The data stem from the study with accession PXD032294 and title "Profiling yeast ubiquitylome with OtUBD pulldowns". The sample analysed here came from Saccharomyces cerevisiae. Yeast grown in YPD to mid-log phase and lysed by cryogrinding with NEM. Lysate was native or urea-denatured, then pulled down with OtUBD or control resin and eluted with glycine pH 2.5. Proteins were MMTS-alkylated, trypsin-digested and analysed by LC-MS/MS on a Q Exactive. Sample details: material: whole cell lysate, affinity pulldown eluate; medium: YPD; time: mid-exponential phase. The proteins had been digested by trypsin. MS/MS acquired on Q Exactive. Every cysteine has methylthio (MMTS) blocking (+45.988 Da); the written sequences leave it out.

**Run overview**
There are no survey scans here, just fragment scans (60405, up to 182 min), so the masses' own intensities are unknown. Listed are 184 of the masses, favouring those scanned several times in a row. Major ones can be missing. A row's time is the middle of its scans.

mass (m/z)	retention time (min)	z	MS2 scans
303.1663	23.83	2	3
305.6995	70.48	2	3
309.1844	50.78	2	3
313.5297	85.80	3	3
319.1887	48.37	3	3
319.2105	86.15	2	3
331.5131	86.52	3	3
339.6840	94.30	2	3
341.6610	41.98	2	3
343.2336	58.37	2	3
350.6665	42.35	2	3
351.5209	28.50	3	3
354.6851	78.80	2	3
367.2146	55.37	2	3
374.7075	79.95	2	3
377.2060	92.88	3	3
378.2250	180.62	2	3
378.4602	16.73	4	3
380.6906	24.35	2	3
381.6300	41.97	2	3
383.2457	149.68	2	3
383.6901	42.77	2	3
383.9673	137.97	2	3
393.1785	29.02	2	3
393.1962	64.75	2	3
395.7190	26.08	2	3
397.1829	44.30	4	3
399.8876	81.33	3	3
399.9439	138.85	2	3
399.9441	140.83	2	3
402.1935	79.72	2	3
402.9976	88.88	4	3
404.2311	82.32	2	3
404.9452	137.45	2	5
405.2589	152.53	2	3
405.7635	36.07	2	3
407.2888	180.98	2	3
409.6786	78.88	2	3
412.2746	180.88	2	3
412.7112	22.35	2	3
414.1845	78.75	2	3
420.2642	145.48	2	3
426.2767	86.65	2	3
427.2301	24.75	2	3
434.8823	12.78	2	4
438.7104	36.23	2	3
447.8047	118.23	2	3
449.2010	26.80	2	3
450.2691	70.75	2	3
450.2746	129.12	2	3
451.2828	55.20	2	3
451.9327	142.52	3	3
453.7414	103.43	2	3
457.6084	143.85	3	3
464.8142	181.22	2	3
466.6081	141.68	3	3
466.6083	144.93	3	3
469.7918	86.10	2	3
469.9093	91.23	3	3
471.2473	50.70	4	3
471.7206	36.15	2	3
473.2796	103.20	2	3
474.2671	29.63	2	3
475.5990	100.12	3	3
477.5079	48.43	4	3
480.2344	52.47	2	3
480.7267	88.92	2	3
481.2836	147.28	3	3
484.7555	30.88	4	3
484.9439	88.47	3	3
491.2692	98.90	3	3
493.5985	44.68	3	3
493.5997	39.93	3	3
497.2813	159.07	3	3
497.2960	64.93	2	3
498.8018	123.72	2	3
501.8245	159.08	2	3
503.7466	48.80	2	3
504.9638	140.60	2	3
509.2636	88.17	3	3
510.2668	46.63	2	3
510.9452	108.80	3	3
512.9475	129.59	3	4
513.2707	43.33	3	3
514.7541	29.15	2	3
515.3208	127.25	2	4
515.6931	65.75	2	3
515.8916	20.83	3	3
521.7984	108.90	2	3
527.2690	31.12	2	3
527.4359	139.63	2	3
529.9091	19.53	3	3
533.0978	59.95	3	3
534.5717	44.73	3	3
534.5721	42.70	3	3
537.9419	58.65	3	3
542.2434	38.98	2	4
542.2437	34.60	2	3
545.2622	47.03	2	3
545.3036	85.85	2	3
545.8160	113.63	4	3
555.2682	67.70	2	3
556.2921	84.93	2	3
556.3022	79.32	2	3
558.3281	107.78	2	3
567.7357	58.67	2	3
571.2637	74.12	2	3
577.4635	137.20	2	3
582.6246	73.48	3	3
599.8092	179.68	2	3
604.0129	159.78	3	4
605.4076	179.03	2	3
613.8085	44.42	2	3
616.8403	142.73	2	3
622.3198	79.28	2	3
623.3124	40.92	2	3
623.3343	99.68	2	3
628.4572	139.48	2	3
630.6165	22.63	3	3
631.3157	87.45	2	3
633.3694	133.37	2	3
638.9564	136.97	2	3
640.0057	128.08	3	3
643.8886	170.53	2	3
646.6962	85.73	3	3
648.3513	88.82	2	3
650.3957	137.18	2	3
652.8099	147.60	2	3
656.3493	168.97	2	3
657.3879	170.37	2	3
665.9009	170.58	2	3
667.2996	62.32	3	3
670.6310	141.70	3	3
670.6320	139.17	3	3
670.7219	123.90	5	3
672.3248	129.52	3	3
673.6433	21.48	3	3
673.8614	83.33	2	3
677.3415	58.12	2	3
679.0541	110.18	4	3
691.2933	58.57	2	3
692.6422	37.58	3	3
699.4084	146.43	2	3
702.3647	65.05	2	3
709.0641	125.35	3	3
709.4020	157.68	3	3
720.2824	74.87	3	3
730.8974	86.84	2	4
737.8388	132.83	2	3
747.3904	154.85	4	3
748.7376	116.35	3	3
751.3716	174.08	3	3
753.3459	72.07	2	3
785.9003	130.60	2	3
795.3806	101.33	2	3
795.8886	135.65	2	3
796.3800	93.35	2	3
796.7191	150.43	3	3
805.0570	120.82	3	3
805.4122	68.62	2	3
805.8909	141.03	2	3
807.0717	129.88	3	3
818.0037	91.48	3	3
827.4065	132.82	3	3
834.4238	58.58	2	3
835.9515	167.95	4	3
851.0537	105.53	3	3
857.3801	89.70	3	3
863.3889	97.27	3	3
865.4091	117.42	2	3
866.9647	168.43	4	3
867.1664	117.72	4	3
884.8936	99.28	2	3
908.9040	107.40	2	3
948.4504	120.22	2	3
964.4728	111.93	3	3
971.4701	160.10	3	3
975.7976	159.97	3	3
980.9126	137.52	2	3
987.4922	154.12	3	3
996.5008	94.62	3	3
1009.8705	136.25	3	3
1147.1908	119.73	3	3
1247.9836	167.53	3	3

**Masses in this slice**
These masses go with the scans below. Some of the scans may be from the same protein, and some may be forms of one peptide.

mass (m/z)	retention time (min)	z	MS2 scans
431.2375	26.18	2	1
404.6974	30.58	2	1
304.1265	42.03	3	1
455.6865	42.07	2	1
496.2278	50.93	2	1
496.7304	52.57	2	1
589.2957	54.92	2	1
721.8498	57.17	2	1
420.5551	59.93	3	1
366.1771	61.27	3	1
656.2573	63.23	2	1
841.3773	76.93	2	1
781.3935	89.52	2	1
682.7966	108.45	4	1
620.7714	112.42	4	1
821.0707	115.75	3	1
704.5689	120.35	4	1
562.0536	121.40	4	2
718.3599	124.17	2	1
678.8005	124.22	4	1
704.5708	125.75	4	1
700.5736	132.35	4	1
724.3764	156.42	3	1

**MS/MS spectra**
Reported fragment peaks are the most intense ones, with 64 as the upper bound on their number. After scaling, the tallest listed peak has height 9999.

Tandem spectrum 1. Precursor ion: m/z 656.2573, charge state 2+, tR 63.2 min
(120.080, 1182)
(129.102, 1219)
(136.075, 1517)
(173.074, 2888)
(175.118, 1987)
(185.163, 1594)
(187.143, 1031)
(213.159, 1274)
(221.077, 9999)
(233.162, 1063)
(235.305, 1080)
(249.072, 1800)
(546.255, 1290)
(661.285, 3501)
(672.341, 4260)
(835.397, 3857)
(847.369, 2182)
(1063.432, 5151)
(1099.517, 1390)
Possible identities: {"CVSEWDNEQR": "confident, 99%"}
Annotation: a(2) at 221.077 | y(8) at 1063.432 | y(5) at 661.285 | y(6) at 847.369 | y(1) at 175.118 | b(2) at 249.072 | y(4) at 546.255

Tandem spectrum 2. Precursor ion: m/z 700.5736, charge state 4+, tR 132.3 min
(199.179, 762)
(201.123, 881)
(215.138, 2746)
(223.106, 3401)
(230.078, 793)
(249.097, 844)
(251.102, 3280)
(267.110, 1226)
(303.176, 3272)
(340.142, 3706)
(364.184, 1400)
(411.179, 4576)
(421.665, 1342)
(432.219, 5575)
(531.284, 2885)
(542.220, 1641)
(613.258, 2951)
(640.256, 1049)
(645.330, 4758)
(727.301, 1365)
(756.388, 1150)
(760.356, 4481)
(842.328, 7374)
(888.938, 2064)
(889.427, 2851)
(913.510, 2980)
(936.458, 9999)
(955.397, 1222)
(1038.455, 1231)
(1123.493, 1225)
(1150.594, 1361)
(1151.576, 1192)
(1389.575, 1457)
Possible identities: {"AMHAMANDLTIIQHETCLDNVEQR": "confident, 99%"}
Annotation: b(8) at 842.328 | y(3) at 432.219 | y(5) at 645.330 | b(4) at 411.179 | y(6) at 760.356 | b(3) at 340.142 | y(2) at 303.176 | b(6) at 613.258 | y(4) at 531.284 | b(16)²⁺ at 889.427 | int LT at 215.138 | b(5) at 542.220 | y(11) at 1389.575 | b(7) at 727.301 | b(8)²⁺ at 421.665 | b(10)-H2O at 1038.455 | int HE at 267.110 | y(9) at 1123.493 | b(9) at 955.397 | int HE-H2O at 249.097 | int ND at 230.078

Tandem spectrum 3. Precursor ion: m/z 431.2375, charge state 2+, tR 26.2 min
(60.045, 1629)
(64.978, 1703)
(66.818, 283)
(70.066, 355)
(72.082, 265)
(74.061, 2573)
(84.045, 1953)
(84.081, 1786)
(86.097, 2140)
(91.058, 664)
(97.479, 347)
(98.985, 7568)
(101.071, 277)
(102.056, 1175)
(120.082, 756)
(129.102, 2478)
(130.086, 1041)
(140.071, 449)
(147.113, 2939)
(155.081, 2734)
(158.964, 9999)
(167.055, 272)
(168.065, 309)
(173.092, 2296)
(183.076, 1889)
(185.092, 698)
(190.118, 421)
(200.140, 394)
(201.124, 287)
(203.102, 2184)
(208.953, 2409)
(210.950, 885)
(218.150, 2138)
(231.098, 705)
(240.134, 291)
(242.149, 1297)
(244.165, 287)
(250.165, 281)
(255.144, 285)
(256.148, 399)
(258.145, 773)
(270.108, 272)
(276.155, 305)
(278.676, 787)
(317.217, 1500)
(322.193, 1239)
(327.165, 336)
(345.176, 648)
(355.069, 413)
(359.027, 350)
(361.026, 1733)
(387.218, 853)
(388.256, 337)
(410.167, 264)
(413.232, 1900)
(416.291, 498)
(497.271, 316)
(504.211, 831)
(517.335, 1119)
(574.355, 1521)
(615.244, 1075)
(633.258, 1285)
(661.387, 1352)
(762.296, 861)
Possible identities: {"EASGTVVAK": "confident, 99%"}
Annotation: y(1) at 147.113 | imm. T at 74.061 | y(1)-H2O at 129.102 | a(2) at 173.092 | y(2) at 218.150 | imm. E-H2O at 84.045 | b(2)-H2O at 183.076 | imm. K-NH3 at 84.081 | imm. S at 60.045 | y(6) at 574.355 | y(3) at 317.217 | y(7) at 661.387 | y(7)-H2O²⁺ at 322.193 | a(1) at 102.056 | y(5) at 517.335 | y(1)-NH3 at 130.086 | y(6)-H2O²⁺ at 278.676 | int GTV at 258.145 | int SGTV at 345.176 | y(4) at 416.291 | y(2)-H2O at 200.140 | int GTV-H2O at 240.134 | y(2)-NH3 at 201.124 | y(5)-H2O²⁺ at 250.165 | b(3)-H2O at 270.108 | imm. V at 72.082

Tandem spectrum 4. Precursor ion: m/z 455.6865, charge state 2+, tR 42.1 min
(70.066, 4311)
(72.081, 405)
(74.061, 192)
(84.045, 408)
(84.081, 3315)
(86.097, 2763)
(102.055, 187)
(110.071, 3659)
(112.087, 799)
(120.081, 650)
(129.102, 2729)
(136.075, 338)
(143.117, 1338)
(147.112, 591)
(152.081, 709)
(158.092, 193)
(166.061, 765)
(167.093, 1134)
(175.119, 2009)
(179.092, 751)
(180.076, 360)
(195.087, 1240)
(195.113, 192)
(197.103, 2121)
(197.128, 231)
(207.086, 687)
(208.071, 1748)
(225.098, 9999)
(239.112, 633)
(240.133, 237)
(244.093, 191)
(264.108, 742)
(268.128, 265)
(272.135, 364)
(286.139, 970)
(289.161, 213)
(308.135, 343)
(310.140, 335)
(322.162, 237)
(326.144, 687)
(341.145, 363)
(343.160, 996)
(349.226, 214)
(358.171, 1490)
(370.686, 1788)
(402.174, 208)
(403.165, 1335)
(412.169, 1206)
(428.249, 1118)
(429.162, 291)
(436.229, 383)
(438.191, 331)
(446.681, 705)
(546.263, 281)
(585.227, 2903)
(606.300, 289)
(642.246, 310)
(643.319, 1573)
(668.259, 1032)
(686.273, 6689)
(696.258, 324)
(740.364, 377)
Possible identities: {"SHTCFNR": "confident, 99%"}
Annotation: b(2) at 225.098 | y(5) at 686.273 | imm. H at 110.071 | y(4) at 585.227 | a(2) at 197.103 | y(1) at 175.119 | y(6)-H2O²⁺ at 403.165 | y(6)²⁺ at 412.169 | y(5)-H2O at 668.259 | imm. R-NH3 at 112.087 | prec-H2O²⁺ at 446.681 | b(2)-H2O at 207.086 | b(3) at 326.144 | imm. F at 120.081 | int HT at 239.112 | y(3) at 436.229 | y(2)-NH3 at 272.135 | b(3)-H2O at 308.135 | y(2) at 289.161 | y(1)-NH3 at 158.092 | imm. T at 74.061

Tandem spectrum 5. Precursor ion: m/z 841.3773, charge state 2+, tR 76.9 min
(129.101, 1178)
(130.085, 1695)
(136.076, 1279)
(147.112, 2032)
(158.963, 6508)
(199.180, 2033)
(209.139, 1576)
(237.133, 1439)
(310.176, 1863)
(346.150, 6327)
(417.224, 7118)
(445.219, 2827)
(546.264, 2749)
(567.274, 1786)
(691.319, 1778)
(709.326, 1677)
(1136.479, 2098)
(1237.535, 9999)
Possible identities: {"[Gln->pyro-Glu]-QPHVTYYNEEQYK": "confident, 99%"}
Annotation: y(9) at 1237.535 | a(4) at 417.224 | b(3) at 346.150 | b(4) at 445.219 | b(5) at 546.264 | y(8) at 1136.479 | y(1) at 147.112 | y(2) at 310.176 | y(4) at 567.274 | b(6)-H2O at 691.319 | y(1)-NH3 at 130.085 | b(6) at 709.326 | int HV-CO at 209.139 | int HV at 237.133 | imm. Y at 136.076 | y(1)-H2O at 129.101

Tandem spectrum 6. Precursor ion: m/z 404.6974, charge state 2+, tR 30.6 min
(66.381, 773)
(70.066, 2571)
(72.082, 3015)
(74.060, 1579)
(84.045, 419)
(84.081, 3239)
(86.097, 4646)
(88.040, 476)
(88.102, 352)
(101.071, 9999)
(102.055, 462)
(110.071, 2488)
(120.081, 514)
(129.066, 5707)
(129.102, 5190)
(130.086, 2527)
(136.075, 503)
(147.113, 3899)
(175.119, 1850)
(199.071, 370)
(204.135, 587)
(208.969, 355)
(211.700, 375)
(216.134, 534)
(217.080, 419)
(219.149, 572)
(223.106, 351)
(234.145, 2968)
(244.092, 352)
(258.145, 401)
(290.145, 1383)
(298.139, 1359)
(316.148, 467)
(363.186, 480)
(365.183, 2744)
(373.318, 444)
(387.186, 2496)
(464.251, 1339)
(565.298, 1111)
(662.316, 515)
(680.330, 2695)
Possible identities: {"GADTVMSK": "confident, 99%"}
Annotation: a(2) at 101.071 | b(2) at 129.066 | y(1)-H2O at 129.102 | y(1) at 147.113 | imm. K-NH3 at 84.081 | imm. V at 72.082 | y(2) at 234.145 | y(3) at 365.183 | y(6) at 680.330 | y(1)-NH3 at 130.086 | int ADTV at 387.186 | imm. T at 74.060 | int DTV-H2O at 298.139 | y(4) at 464.251 | y(5) at 565.298 | y(2)-H2O at 216.134 | y(6)-H2O at 662.316 | imm. D at 88.040 | int DTV at 316.148 | int DT at 217.080 | int DT-H2O at 199.071 | b(3) at 244.092

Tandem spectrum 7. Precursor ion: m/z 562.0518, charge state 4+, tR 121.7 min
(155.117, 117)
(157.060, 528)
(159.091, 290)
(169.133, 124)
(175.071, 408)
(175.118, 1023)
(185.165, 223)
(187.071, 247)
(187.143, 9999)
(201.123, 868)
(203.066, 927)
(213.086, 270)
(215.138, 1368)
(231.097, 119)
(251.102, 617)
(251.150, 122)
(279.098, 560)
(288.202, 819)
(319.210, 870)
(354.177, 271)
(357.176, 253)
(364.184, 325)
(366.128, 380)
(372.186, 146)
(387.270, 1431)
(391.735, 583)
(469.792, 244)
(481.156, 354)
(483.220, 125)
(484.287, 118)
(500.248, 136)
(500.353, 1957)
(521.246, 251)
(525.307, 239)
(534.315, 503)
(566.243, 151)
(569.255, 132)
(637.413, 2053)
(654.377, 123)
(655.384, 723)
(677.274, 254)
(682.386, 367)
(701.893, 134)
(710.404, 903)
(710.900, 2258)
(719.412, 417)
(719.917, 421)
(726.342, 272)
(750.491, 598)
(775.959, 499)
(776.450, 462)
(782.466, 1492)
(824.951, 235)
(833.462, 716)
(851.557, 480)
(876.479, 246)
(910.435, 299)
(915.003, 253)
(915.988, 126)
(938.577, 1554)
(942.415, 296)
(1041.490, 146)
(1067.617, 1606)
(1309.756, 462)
Possible identities: unassigned

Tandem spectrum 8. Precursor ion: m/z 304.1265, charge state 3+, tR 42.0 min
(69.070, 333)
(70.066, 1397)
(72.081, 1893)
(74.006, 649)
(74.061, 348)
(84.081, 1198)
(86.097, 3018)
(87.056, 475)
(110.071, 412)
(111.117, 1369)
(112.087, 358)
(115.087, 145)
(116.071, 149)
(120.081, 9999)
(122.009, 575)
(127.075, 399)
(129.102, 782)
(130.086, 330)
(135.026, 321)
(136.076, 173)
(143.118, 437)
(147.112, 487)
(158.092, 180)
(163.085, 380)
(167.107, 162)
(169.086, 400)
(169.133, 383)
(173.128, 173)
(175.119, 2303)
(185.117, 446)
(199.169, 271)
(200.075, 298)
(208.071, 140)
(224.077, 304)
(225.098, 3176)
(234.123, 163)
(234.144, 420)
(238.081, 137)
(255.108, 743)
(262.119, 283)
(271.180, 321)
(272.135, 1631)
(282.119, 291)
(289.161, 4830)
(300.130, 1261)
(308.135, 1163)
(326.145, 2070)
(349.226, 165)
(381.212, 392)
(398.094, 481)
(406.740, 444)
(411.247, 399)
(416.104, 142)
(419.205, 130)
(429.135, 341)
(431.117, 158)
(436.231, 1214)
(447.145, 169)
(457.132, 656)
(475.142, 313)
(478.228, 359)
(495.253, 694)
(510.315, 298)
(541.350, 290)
The same neutral mass as scan 4, in a different charge state and at about the same time. Recurring here: that scan's b(2), b(3), y(1), y(2) and y(3).
Possible identities: {"SHTCFNR": "confident, 99%"}
Annotation: imm. F at 120.081 | y(2) at 289.161 | b(2) at 225.098 | y(1) at 175.119 | b(3) at 326.145 | y(2)-NH3 at 272.135 | y(3) at 436.231 | b(3)-H2O at 308.135 | b(4)-H2O at 457.132 | imm. N at 87.056 | imm. H at 110.071 | imm. R-NH3 at 112.087 | imm. T at 74.061 | b(4) at 475.142 | int FN at 262.119 | y(1)-NH3 at 158.092 | a(4) at 447.145 | int FN-CO at 234.123 | y(3)-NH3 at 419.205

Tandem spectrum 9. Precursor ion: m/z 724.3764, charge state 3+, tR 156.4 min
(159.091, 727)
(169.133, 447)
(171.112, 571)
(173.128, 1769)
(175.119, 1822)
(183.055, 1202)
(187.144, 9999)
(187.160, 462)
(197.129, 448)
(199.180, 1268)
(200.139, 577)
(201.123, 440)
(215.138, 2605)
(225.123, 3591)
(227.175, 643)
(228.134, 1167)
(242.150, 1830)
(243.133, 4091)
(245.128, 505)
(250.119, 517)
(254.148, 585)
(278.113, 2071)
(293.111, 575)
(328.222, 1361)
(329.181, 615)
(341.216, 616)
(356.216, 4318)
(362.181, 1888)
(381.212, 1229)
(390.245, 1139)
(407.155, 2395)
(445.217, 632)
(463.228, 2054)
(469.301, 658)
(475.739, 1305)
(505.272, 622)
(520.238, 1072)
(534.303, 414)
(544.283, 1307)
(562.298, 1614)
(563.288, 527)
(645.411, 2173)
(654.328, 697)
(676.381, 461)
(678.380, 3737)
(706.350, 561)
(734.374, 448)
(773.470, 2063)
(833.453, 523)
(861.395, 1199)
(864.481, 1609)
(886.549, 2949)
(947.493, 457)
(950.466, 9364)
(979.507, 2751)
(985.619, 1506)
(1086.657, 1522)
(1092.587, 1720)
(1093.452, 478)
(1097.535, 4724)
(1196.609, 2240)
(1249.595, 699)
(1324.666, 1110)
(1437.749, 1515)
Possible identities: {"TLNYEILQVFPFNSDSKR": "confident, 99%"}
Annotation: a(2) at 187.144 | y(8) at 950.466 | y(9) at 1097.535 | int EIL at 356.216 | b(2) at 215.138 | int NYE at 407.155 | y(10) at 1196.609 | y(1) at 175.119 | y(12) at 1437.749 | y(8)²⁺ at 475.739 | y(3) at 390.245 | y(11) at 1324.666 | int LNYE at 520.238 | y(11)-NH3²⁺ at 654.328 | y(4) at 505.272 | int LQV at 341.216 | b(3) at 329.181 | y(6) at 706.350 | b(6) at 734.374 | b(2)-H2O at 197.129

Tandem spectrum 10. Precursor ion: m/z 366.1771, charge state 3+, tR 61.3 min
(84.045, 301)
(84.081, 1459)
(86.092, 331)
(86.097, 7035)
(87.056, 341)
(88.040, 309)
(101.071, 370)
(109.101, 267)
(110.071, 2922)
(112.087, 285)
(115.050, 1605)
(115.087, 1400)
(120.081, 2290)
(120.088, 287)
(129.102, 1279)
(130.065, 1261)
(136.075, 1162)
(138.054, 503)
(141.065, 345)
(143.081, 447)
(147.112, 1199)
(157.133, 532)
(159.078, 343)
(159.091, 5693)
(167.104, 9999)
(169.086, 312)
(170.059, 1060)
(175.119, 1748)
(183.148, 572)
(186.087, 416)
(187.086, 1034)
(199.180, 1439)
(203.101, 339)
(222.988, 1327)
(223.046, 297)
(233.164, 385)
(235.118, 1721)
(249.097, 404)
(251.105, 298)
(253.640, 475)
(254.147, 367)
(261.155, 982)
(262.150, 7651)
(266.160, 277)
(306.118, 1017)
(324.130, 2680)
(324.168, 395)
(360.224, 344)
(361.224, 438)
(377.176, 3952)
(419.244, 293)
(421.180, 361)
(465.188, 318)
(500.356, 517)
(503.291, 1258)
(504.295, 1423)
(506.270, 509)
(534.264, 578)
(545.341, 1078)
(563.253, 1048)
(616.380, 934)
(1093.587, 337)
Possible identities: {"GEHPLWDSR": "confident, 99%"}
Annotation: y(2) at 262.150 | imm. L/I at 86.097 | imm. W at 159.091 | y(3) at 377.176 | imm. H at 110.071 | b(3) at 324.130 | y(1) at 175.119 | int HP at 235.118 | y(4) at 563.253 | b(3)-H2O at 306.118 | b(5) at 534.264 | a(5) at 506.270 | b(4) at 421.180 | a(2) at 159.078 | imm. D at 88.040 | imm. E-H2O at 84.045 | imm. R-NH3 at 112.087

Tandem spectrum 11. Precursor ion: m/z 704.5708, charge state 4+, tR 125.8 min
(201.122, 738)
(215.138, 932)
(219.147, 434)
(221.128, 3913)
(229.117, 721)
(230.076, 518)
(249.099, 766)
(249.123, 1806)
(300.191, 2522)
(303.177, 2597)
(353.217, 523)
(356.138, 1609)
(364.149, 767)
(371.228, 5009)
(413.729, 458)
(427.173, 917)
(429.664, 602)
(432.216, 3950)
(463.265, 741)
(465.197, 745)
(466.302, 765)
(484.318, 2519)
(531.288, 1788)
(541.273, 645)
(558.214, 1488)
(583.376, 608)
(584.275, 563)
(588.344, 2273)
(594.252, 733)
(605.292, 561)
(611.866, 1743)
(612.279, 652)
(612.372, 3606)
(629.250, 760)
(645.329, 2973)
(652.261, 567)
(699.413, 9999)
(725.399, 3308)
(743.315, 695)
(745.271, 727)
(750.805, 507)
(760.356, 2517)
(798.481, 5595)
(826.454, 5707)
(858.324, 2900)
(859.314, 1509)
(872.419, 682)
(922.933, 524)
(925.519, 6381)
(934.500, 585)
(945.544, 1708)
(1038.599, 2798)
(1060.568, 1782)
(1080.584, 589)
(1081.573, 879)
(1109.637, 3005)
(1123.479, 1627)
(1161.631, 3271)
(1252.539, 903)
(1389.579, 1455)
Relative to scan 2, this peptide measures about 15.99 Da heavier. Shared peaks include that scan's y(2), y(3), y(4), y(5), y(6), y(9) and y(11). Moved by the same mass: that scan's b(3) to 356.138, b(4) to 427.173, b(5) to 558.214, b(6) to 629.250, b(8) to 858.324.
Possible identities: {"AM[Oxidation]HAMANDLTIIQHETCLDNVEQR": "confident, 98%"}
Annotation: y(3) at 432.216 | y(5) at 645.329 | b(8) at 858.324 | y(2) at 303.177 | y(6) at 760.356 | y(4) at 531.288 | y(9) at 1123.479 | b(3) at 356.138 | b(5) at 558.214 | y(11) at 1389.579 | b(4) at 427.173 | y(10) at 1252.539 | b(6) at 629.250 | y(14)²⁺ at 872.419 | b(8)²⁺ at 429.664 | b(11)-H2O²⁺ at 584.275 | y(15)²⁺ at 922.933 | y(12)-NH3²⁺ at 750.805
Further peaks fit a co-eluting peptide: TFTDFVSGAPIVR [z=2] - b(2) at 249.123 | b(4) at 465.197 | y(7) at 699.413 | y(8) at 798.481 | y(9) at 945.544 | y(10) at 1060.568

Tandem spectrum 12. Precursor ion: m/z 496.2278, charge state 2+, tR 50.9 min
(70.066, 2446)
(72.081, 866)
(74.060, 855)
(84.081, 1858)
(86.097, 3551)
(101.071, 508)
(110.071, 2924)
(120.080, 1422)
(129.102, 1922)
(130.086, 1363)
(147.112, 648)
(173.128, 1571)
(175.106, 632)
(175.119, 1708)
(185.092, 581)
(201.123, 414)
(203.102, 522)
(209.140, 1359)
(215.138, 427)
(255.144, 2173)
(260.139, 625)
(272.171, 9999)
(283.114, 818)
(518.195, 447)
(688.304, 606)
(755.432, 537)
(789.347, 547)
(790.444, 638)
Possible identities: {"TTTWDDPR": "confident, 98%"}
Annotation: y(2) at 272.171 | imm. P at 70.066 | y(2)-NH3 at 255.144 | y(1) at 175.119 | a(1) at 74.060 | a(2) at 175.106 | y(5) at 688.304 | b(2)-H2O at 185.092 | y(6) at 789.347 | b(2) at 203.102

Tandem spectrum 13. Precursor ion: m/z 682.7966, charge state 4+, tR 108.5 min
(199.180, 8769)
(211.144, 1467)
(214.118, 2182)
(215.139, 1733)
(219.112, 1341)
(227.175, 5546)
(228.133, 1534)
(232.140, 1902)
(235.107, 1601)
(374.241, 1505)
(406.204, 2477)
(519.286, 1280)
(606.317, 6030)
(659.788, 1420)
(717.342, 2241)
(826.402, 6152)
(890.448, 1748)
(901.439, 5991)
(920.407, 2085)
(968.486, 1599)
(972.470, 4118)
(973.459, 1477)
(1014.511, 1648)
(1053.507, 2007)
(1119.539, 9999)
Possible identities: {"NVEDGLNM[Oxidation]FDGSDHQYFHSISSGR": "probable, 90%"}
Annotation: y(6) at 606.317 | y(4) at 406.204 | y(12)²⁺ at 717.342 | b(2) at 214.118 | y(16)²⁺ at 920.407 | y(9) at 1053.507 | y(2) at 232.140 | y(8) at 890.448 | y(5) at 519.286

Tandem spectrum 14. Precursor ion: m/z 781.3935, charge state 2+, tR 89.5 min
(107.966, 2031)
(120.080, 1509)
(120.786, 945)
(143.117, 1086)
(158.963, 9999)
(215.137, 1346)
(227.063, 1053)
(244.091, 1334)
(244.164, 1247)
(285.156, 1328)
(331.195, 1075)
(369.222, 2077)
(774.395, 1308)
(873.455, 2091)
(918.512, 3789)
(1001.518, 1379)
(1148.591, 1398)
Possible identities: {"AVNEFQVESNISPK": "confident, 99%"}
Annotation: y(8) at 873.455 | imm. F at 120.080 | y(10) at 1148.591 | y(9) at 1001.518 | b(3) at 285.156 | y(7) at 774.395 | y(2) at 244.164 | a(2) at 143.117 | y(3) at 331.195

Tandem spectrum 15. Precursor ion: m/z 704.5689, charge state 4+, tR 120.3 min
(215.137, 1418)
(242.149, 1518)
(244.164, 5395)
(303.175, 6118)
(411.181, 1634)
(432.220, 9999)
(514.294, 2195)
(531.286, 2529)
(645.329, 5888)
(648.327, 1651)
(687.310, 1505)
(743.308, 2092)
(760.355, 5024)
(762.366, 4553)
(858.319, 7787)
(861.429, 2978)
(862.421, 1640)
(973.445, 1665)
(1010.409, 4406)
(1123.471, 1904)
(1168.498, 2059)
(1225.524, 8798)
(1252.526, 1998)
The same precursor as scan 11, but 5 min earlier. A modification may sit on another residue here, which would move the fragments between the two sites. Shared peaks include scan 11's b(8), y(2), y(3), y(4), y(5), y(6), y(9) and y(10).
Possible identities: {"AMHAM[Oxidation]ANDLTIIQHETCLDNVEQR": "likely, 80%", "AM[Oxidation]HAMANDLTIIQHETCLDNVEQR": "unlikely, 5%"}
Positional isomers that this scan does not fully resolve.
Annotation for the leading candidate: y(3) at 432.220 | b(8) at 858.319 | y(2) at 303.175 | y(5) at 645.329 | y(6) at 760.355 | y(4) at 531.286 | b(11)-NH3 at 1168.498 | y(10) at 1252.526 | y(9) at 1123.471 | b(4) at 411.181 | int IQ at 242.149 | int LT at 215.137

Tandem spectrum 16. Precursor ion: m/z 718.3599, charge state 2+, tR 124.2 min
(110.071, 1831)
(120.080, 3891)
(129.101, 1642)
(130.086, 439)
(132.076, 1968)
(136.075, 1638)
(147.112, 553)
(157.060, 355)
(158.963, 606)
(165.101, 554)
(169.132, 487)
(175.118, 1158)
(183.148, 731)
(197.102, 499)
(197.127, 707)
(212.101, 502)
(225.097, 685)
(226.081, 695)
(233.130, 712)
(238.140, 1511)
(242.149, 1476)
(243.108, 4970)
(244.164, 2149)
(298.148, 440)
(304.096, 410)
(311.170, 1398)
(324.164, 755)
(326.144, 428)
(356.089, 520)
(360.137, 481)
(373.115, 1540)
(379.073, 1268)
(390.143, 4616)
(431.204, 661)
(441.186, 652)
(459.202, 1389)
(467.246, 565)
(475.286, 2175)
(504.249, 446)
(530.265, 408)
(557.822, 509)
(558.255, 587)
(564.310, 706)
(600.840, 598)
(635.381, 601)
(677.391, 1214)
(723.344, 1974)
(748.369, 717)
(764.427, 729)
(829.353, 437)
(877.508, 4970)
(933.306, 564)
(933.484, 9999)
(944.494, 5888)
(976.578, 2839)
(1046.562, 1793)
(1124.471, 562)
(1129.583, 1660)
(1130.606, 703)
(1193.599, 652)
Possible identities: {"NQM[Oxidation]LPICVSQLK": "confident, 99%"}
Annotation: y(8) at 933.484 | b(2) at 243.108 | b(3) at 390.143 | y(4) at 475.286 | y(6) at 723.344 | y(9) at 1046.562 | y(1)-H2O at 129.101 | b(3)-NH3 at 373.115 | b(2)-NH3 at 226.081 | b(2)-H2O at 225.097 | y(10) at 1193.599 | y(8)²⁺ at 467.246 | y(1) at 147.112 | int PIC at 360.137 | y(1)-NH3 at 130.086 | b(3)-CH4SO at 326.144

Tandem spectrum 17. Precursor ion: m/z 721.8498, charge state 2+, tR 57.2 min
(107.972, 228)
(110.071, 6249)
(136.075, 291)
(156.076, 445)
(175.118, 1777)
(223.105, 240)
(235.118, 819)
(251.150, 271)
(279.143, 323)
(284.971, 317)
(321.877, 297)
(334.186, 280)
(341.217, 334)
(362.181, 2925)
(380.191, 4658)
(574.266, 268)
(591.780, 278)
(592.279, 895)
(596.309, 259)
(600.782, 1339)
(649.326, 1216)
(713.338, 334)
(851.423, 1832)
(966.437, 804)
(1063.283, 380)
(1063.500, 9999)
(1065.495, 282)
Possible identities: {"EIHPDTTPVYDR": "confident, 99%"}
Annotation: y(9) at 1063.500 | imm. H at 110.071 | b(3) at 380.191 | b(3)-H2O at 362.181 | y(7) at 851.423 | y(1) at 175.118 | y(10)²⁺ at 600.782 | y(5) at 649.326 | int HP at 235.118 | prec-NH3²⁺ at 713.338 | imm. Y at 136.075 | y(10)-H2O²⁺ at 591.780 | int IH at 251.150

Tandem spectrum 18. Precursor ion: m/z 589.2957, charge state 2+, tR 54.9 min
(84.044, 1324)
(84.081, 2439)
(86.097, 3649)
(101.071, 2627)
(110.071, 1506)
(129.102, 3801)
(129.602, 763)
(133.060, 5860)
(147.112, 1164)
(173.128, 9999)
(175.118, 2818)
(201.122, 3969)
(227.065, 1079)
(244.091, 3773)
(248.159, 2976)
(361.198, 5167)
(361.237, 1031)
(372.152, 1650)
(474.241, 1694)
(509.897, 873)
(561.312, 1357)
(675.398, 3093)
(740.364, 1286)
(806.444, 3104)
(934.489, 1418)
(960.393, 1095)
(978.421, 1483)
Possible identities: {"DQQMSQVITK": "confident, 99%"}
Annotation: y(1)-H2O at 129.102 | b(2) at 244.091 | imm. L/I at 86.097 | y(7) at 806.444 | y(6) at 675.398 | y(2) at 248.159 | imm. Q at 101.071 | imm. K-NH3 at 84.081 | b(3) at 372.152 | y(8) at 934.489 | imm. Q-NH3 at 84.044 | y(1) at 147.112 | b(2)-NH3 at 227.065 | y(3) at 361.237

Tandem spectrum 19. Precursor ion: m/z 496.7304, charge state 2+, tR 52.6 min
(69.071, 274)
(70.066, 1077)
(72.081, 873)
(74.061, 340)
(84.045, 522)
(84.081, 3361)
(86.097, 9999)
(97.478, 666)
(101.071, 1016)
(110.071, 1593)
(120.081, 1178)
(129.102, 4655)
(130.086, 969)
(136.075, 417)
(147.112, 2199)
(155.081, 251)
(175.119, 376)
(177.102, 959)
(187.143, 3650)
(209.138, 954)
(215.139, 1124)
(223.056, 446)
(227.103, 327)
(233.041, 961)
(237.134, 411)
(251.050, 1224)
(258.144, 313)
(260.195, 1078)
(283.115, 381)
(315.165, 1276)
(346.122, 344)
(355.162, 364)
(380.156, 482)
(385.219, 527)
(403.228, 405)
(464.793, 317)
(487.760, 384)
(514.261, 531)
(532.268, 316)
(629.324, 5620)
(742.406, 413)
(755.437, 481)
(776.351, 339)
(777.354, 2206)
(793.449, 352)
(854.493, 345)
Possible identities: {"CTIPEQQK": "confident, 99%"}
Annotation: imm. L/I at 86.097 | y(5) at 629.324 | y(1)-H2O at 129.102 | int TI-CO at 187.143 | imm. K-NH3 at 84.081 | y(1) at 147.112 | y(5)²⁺ at 315.165 | b(2) at 251.050 | int TI at 215.139 | imm. P at 70.066 | imm. Q at 101.071 | y(1)-NH3 at 130.086 | b(2)-H2O at 233.041 | y(4)-H2O at 514.261 | y(3)-H2O at 385.219 | imm. E-H2O at 84.045 | a(2) at 223.056 | y(6) at 742.406 | y(3) at 403.228 | int PEQ at 355.162 | b(3)-H2O at 346.122 | imm. T at 74.061 | int PE at 227.103 | y(4) at 532.268 | y(2)-NH3 at 258.144

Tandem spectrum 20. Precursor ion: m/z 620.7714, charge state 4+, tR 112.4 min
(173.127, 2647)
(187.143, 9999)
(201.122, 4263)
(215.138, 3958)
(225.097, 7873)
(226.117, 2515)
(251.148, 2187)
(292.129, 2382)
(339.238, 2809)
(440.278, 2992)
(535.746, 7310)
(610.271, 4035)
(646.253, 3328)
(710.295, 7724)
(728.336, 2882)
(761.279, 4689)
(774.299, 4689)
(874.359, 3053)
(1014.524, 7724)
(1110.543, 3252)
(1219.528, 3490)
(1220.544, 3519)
Possible identities: {"SHTCFNRVDLPQYVDYDSM[Oxidation]K": "possible, 60%", "something unlisted": "possible, 40%"}
Annotation: b(2) at 225.097 | y(6)-CH4SO at 710.295 | y(6) at 774.299 | b(10)²⁺ at 610.271 | b(10) at 1219.528 | b(7)-H2O at 874.359

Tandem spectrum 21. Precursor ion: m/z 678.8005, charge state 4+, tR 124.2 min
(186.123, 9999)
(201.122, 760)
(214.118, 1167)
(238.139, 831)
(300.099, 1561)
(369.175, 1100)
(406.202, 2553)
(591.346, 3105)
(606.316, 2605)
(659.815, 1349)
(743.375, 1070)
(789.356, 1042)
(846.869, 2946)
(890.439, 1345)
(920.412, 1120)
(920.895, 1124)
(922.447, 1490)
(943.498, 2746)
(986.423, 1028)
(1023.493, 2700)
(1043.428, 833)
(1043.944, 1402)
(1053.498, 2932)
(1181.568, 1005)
Against scan 13, the neutral mass is about 15.98 Da lighter. Shared peaks include that scan's b(2), y(4), y(6), y(8) and y(9).
Possible identities: {"NVEDGLNMFDGSDHQYFHSISSGR": "probable, 90%"}
Annotation: a(2) at 186.123 | y(15)²⁺ at 846.869 | y(9) at 1053.498 | y(6) at 606.316 | y(4) at 406.202 | y(11)²⁺ at 659.815 | y(8) at 890.439 | b(2) at 214.118 | y(7) at 743.375 | y(14)²⁺ at 789.356 | y(10) at 1181.568 | int SI at 201.122

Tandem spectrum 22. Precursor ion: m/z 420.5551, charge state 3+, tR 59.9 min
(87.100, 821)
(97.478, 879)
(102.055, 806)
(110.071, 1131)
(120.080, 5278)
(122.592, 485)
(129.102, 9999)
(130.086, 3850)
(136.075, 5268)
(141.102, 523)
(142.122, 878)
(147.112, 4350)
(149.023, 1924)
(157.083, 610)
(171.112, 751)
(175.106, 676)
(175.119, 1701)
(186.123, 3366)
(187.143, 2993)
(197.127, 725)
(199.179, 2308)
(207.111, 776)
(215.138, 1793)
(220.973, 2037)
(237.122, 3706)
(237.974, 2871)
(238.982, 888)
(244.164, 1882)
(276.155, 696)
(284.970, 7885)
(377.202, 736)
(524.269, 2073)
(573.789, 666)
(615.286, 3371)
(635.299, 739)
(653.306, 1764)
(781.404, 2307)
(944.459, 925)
Possible identities: {"ITTYKEFTEK": "confident, 99%"}
Annotation: y(1)-H2O at 129.102 | imm. F at 120.080 | imm. Y at 136.075 | y(1) at 147.112 | y(1)-NH3 at 130.086 | a(2) at 187.143 | y(6) at 781.404 | y(4) at 524.269 | b(2) at 215.138 | y(5) at 653.306 | y(7) at 944.459 | imm. E at 102.055 | y(5)-H2O at 635.299 | y(3) at 377.202 | b(2)-H2O at 197.127 | y(2) at 276.155 | y(9)²⁺ at 573.789

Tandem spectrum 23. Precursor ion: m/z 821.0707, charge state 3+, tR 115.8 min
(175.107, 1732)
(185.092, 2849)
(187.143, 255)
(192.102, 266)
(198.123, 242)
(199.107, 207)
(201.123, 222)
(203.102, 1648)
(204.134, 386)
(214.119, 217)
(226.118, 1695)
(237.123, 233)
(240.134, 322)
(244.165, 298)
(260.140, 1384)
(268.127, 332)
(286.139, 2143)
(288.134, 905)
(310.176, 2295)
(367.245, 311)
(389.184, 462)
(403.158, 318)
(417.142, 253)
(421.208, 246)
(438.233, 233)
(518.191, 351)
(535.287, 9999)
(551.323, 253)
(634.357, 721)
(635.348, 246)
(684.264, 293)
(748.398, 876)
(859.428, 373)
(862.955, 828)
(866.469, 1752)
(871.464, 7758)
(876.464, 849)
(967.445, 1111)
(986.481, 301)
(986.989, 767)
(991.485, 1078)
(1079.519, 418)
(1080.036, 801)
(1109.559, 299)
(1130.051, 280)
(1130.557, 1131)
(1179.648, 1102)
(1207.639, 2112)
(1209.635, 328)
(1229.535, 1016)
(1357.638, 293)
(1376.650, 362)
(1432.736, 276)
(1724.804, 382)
Possible identities: {"TTTWDDPRLPSSLDQNVPQYK": "confident, 99%"}
Annotation: y(4) at 535.287 | y(15)²⁺ at 871.464 | b(2)-H2O at 185.092 | y(2) at 310.176 | b(3)-H2O at 286.139 | a(2) at 175.107 | int PQ at 226.118 | b(2) at 203.102 | int TW-CO at 260.140 | y(8) at 991.485 | int TW at 288.134 | y(6) at 748.398 | y(7) at 876.464 | y(15)-NH3²⁺ at 862.955 | y(5) at 634.357 | int TTW at 389.184 | y(18)²⁺ at 1079.519 | y(7)-NH3 at 859.428 | int TWDD at 518.191 | int TWD at 403.158 | int PRL at 367.245 | y(17)²⁺ at 986.481 | b(12) at 1357.638 | y(19)²⁺ at 1130.051 | int WDD at 417.142 | y(3)-NH3 at 421.208 | int PQ-CO at 198.123 | y(3) at 438.233 | int SL at 201.123 | int NV at 214.119

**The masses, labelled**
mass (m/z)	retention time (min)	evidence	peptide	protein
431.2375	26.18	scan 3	EASGTVVAK	ZTA1
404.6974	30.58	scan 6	GADTVMSK	NEO1
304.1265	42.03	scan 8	SHTCFNR	RSP5
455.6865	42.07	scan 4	SHTCFNR	RSP5
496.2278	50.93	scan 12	TTTWDDPR	RSP5
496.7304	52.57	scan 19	CTIPEQQK	ZTA1
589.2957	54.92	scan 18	DQQMSQVITK	NEO1
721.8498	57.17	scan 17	EIHPDTTPVYDR	NEO1
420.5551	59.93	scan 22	ITTYKEFTEK	GLC3
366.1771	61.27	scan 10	GEHPLWDSR	GLC3
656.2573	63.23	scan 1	CVSEWDNEQR	RSP5
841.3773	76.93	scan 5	[Gln->pyro-Glu]-QPHVTYYNEEQYK	TPK1
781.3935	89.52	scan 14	AVNEFQVESNISPK	PRP38
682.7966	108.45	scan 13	NVEDGLNM[Oxidation]FDGSDHQYFHSISSGR	GLC3
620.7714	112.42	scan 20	SHTCFNRVDLPQYVDYDSM[Oxidation]K (uncertain)	RSP5, if the peptide is right
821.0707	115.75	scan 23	TTTWDDPRLPSSLDQNVPQYK	RSP5
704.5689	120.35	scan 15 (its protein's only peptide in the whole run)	AMHAM[Oxidation]ANDLTIIQHETCLDNVEQR (site uncertain)	EMC3 (rests on one peptide)
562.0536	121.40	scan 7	not assigned	-
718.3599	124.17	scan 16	NQM[Oxidation]LPICVSQLK	MDH2
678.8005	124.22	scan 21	NVEDGLNMFDGSDHQYFHSISSGR	GLC3
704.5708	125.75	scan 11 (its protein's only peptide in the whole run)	AM[Oxidation]HAMANDLTIIQHETCLDNVEQR	EMC3 (rests on one peptide)
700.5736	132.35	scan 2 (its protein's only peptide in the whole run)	AMHAMANDLTIIQHETCLDNVEQR	EMC3 (rests on one peptide)
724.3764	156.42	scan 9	TLNYEILQVFPFNSDSKR	NEO1

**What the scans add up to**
- Scans 1, 4, 8, 12 and 23: 4 peptides of E3 ubiquitin-protein ligase RSP5 (RSP5, P39940). These scans cover residues 412-432, 721-730 and 774-780 of its 809 residues. Scan 20 may belong here too.
- Scans 3 and 19: 2 peptides of Probable quinone oxidoreductase (ZTA1, P38230). These scans cover residues 3-10 and 70-78 of its 334 residues.
- Scans 6, 9, 17 and 18: 4 peptides of Phospholipid-transporting ATPase NEO1 (NEO1, P40527). These scans cover residues 156-167, 629-646, 665-672 and 725-734 of its 1151 residues.
- Scans 10, 13, 21 and 22: 3 peptides of 1,4-alpha-glucan-branching enzyme (GLC3, P32775). These scans cover residues 210-219 and 292-324 of its 704 residues.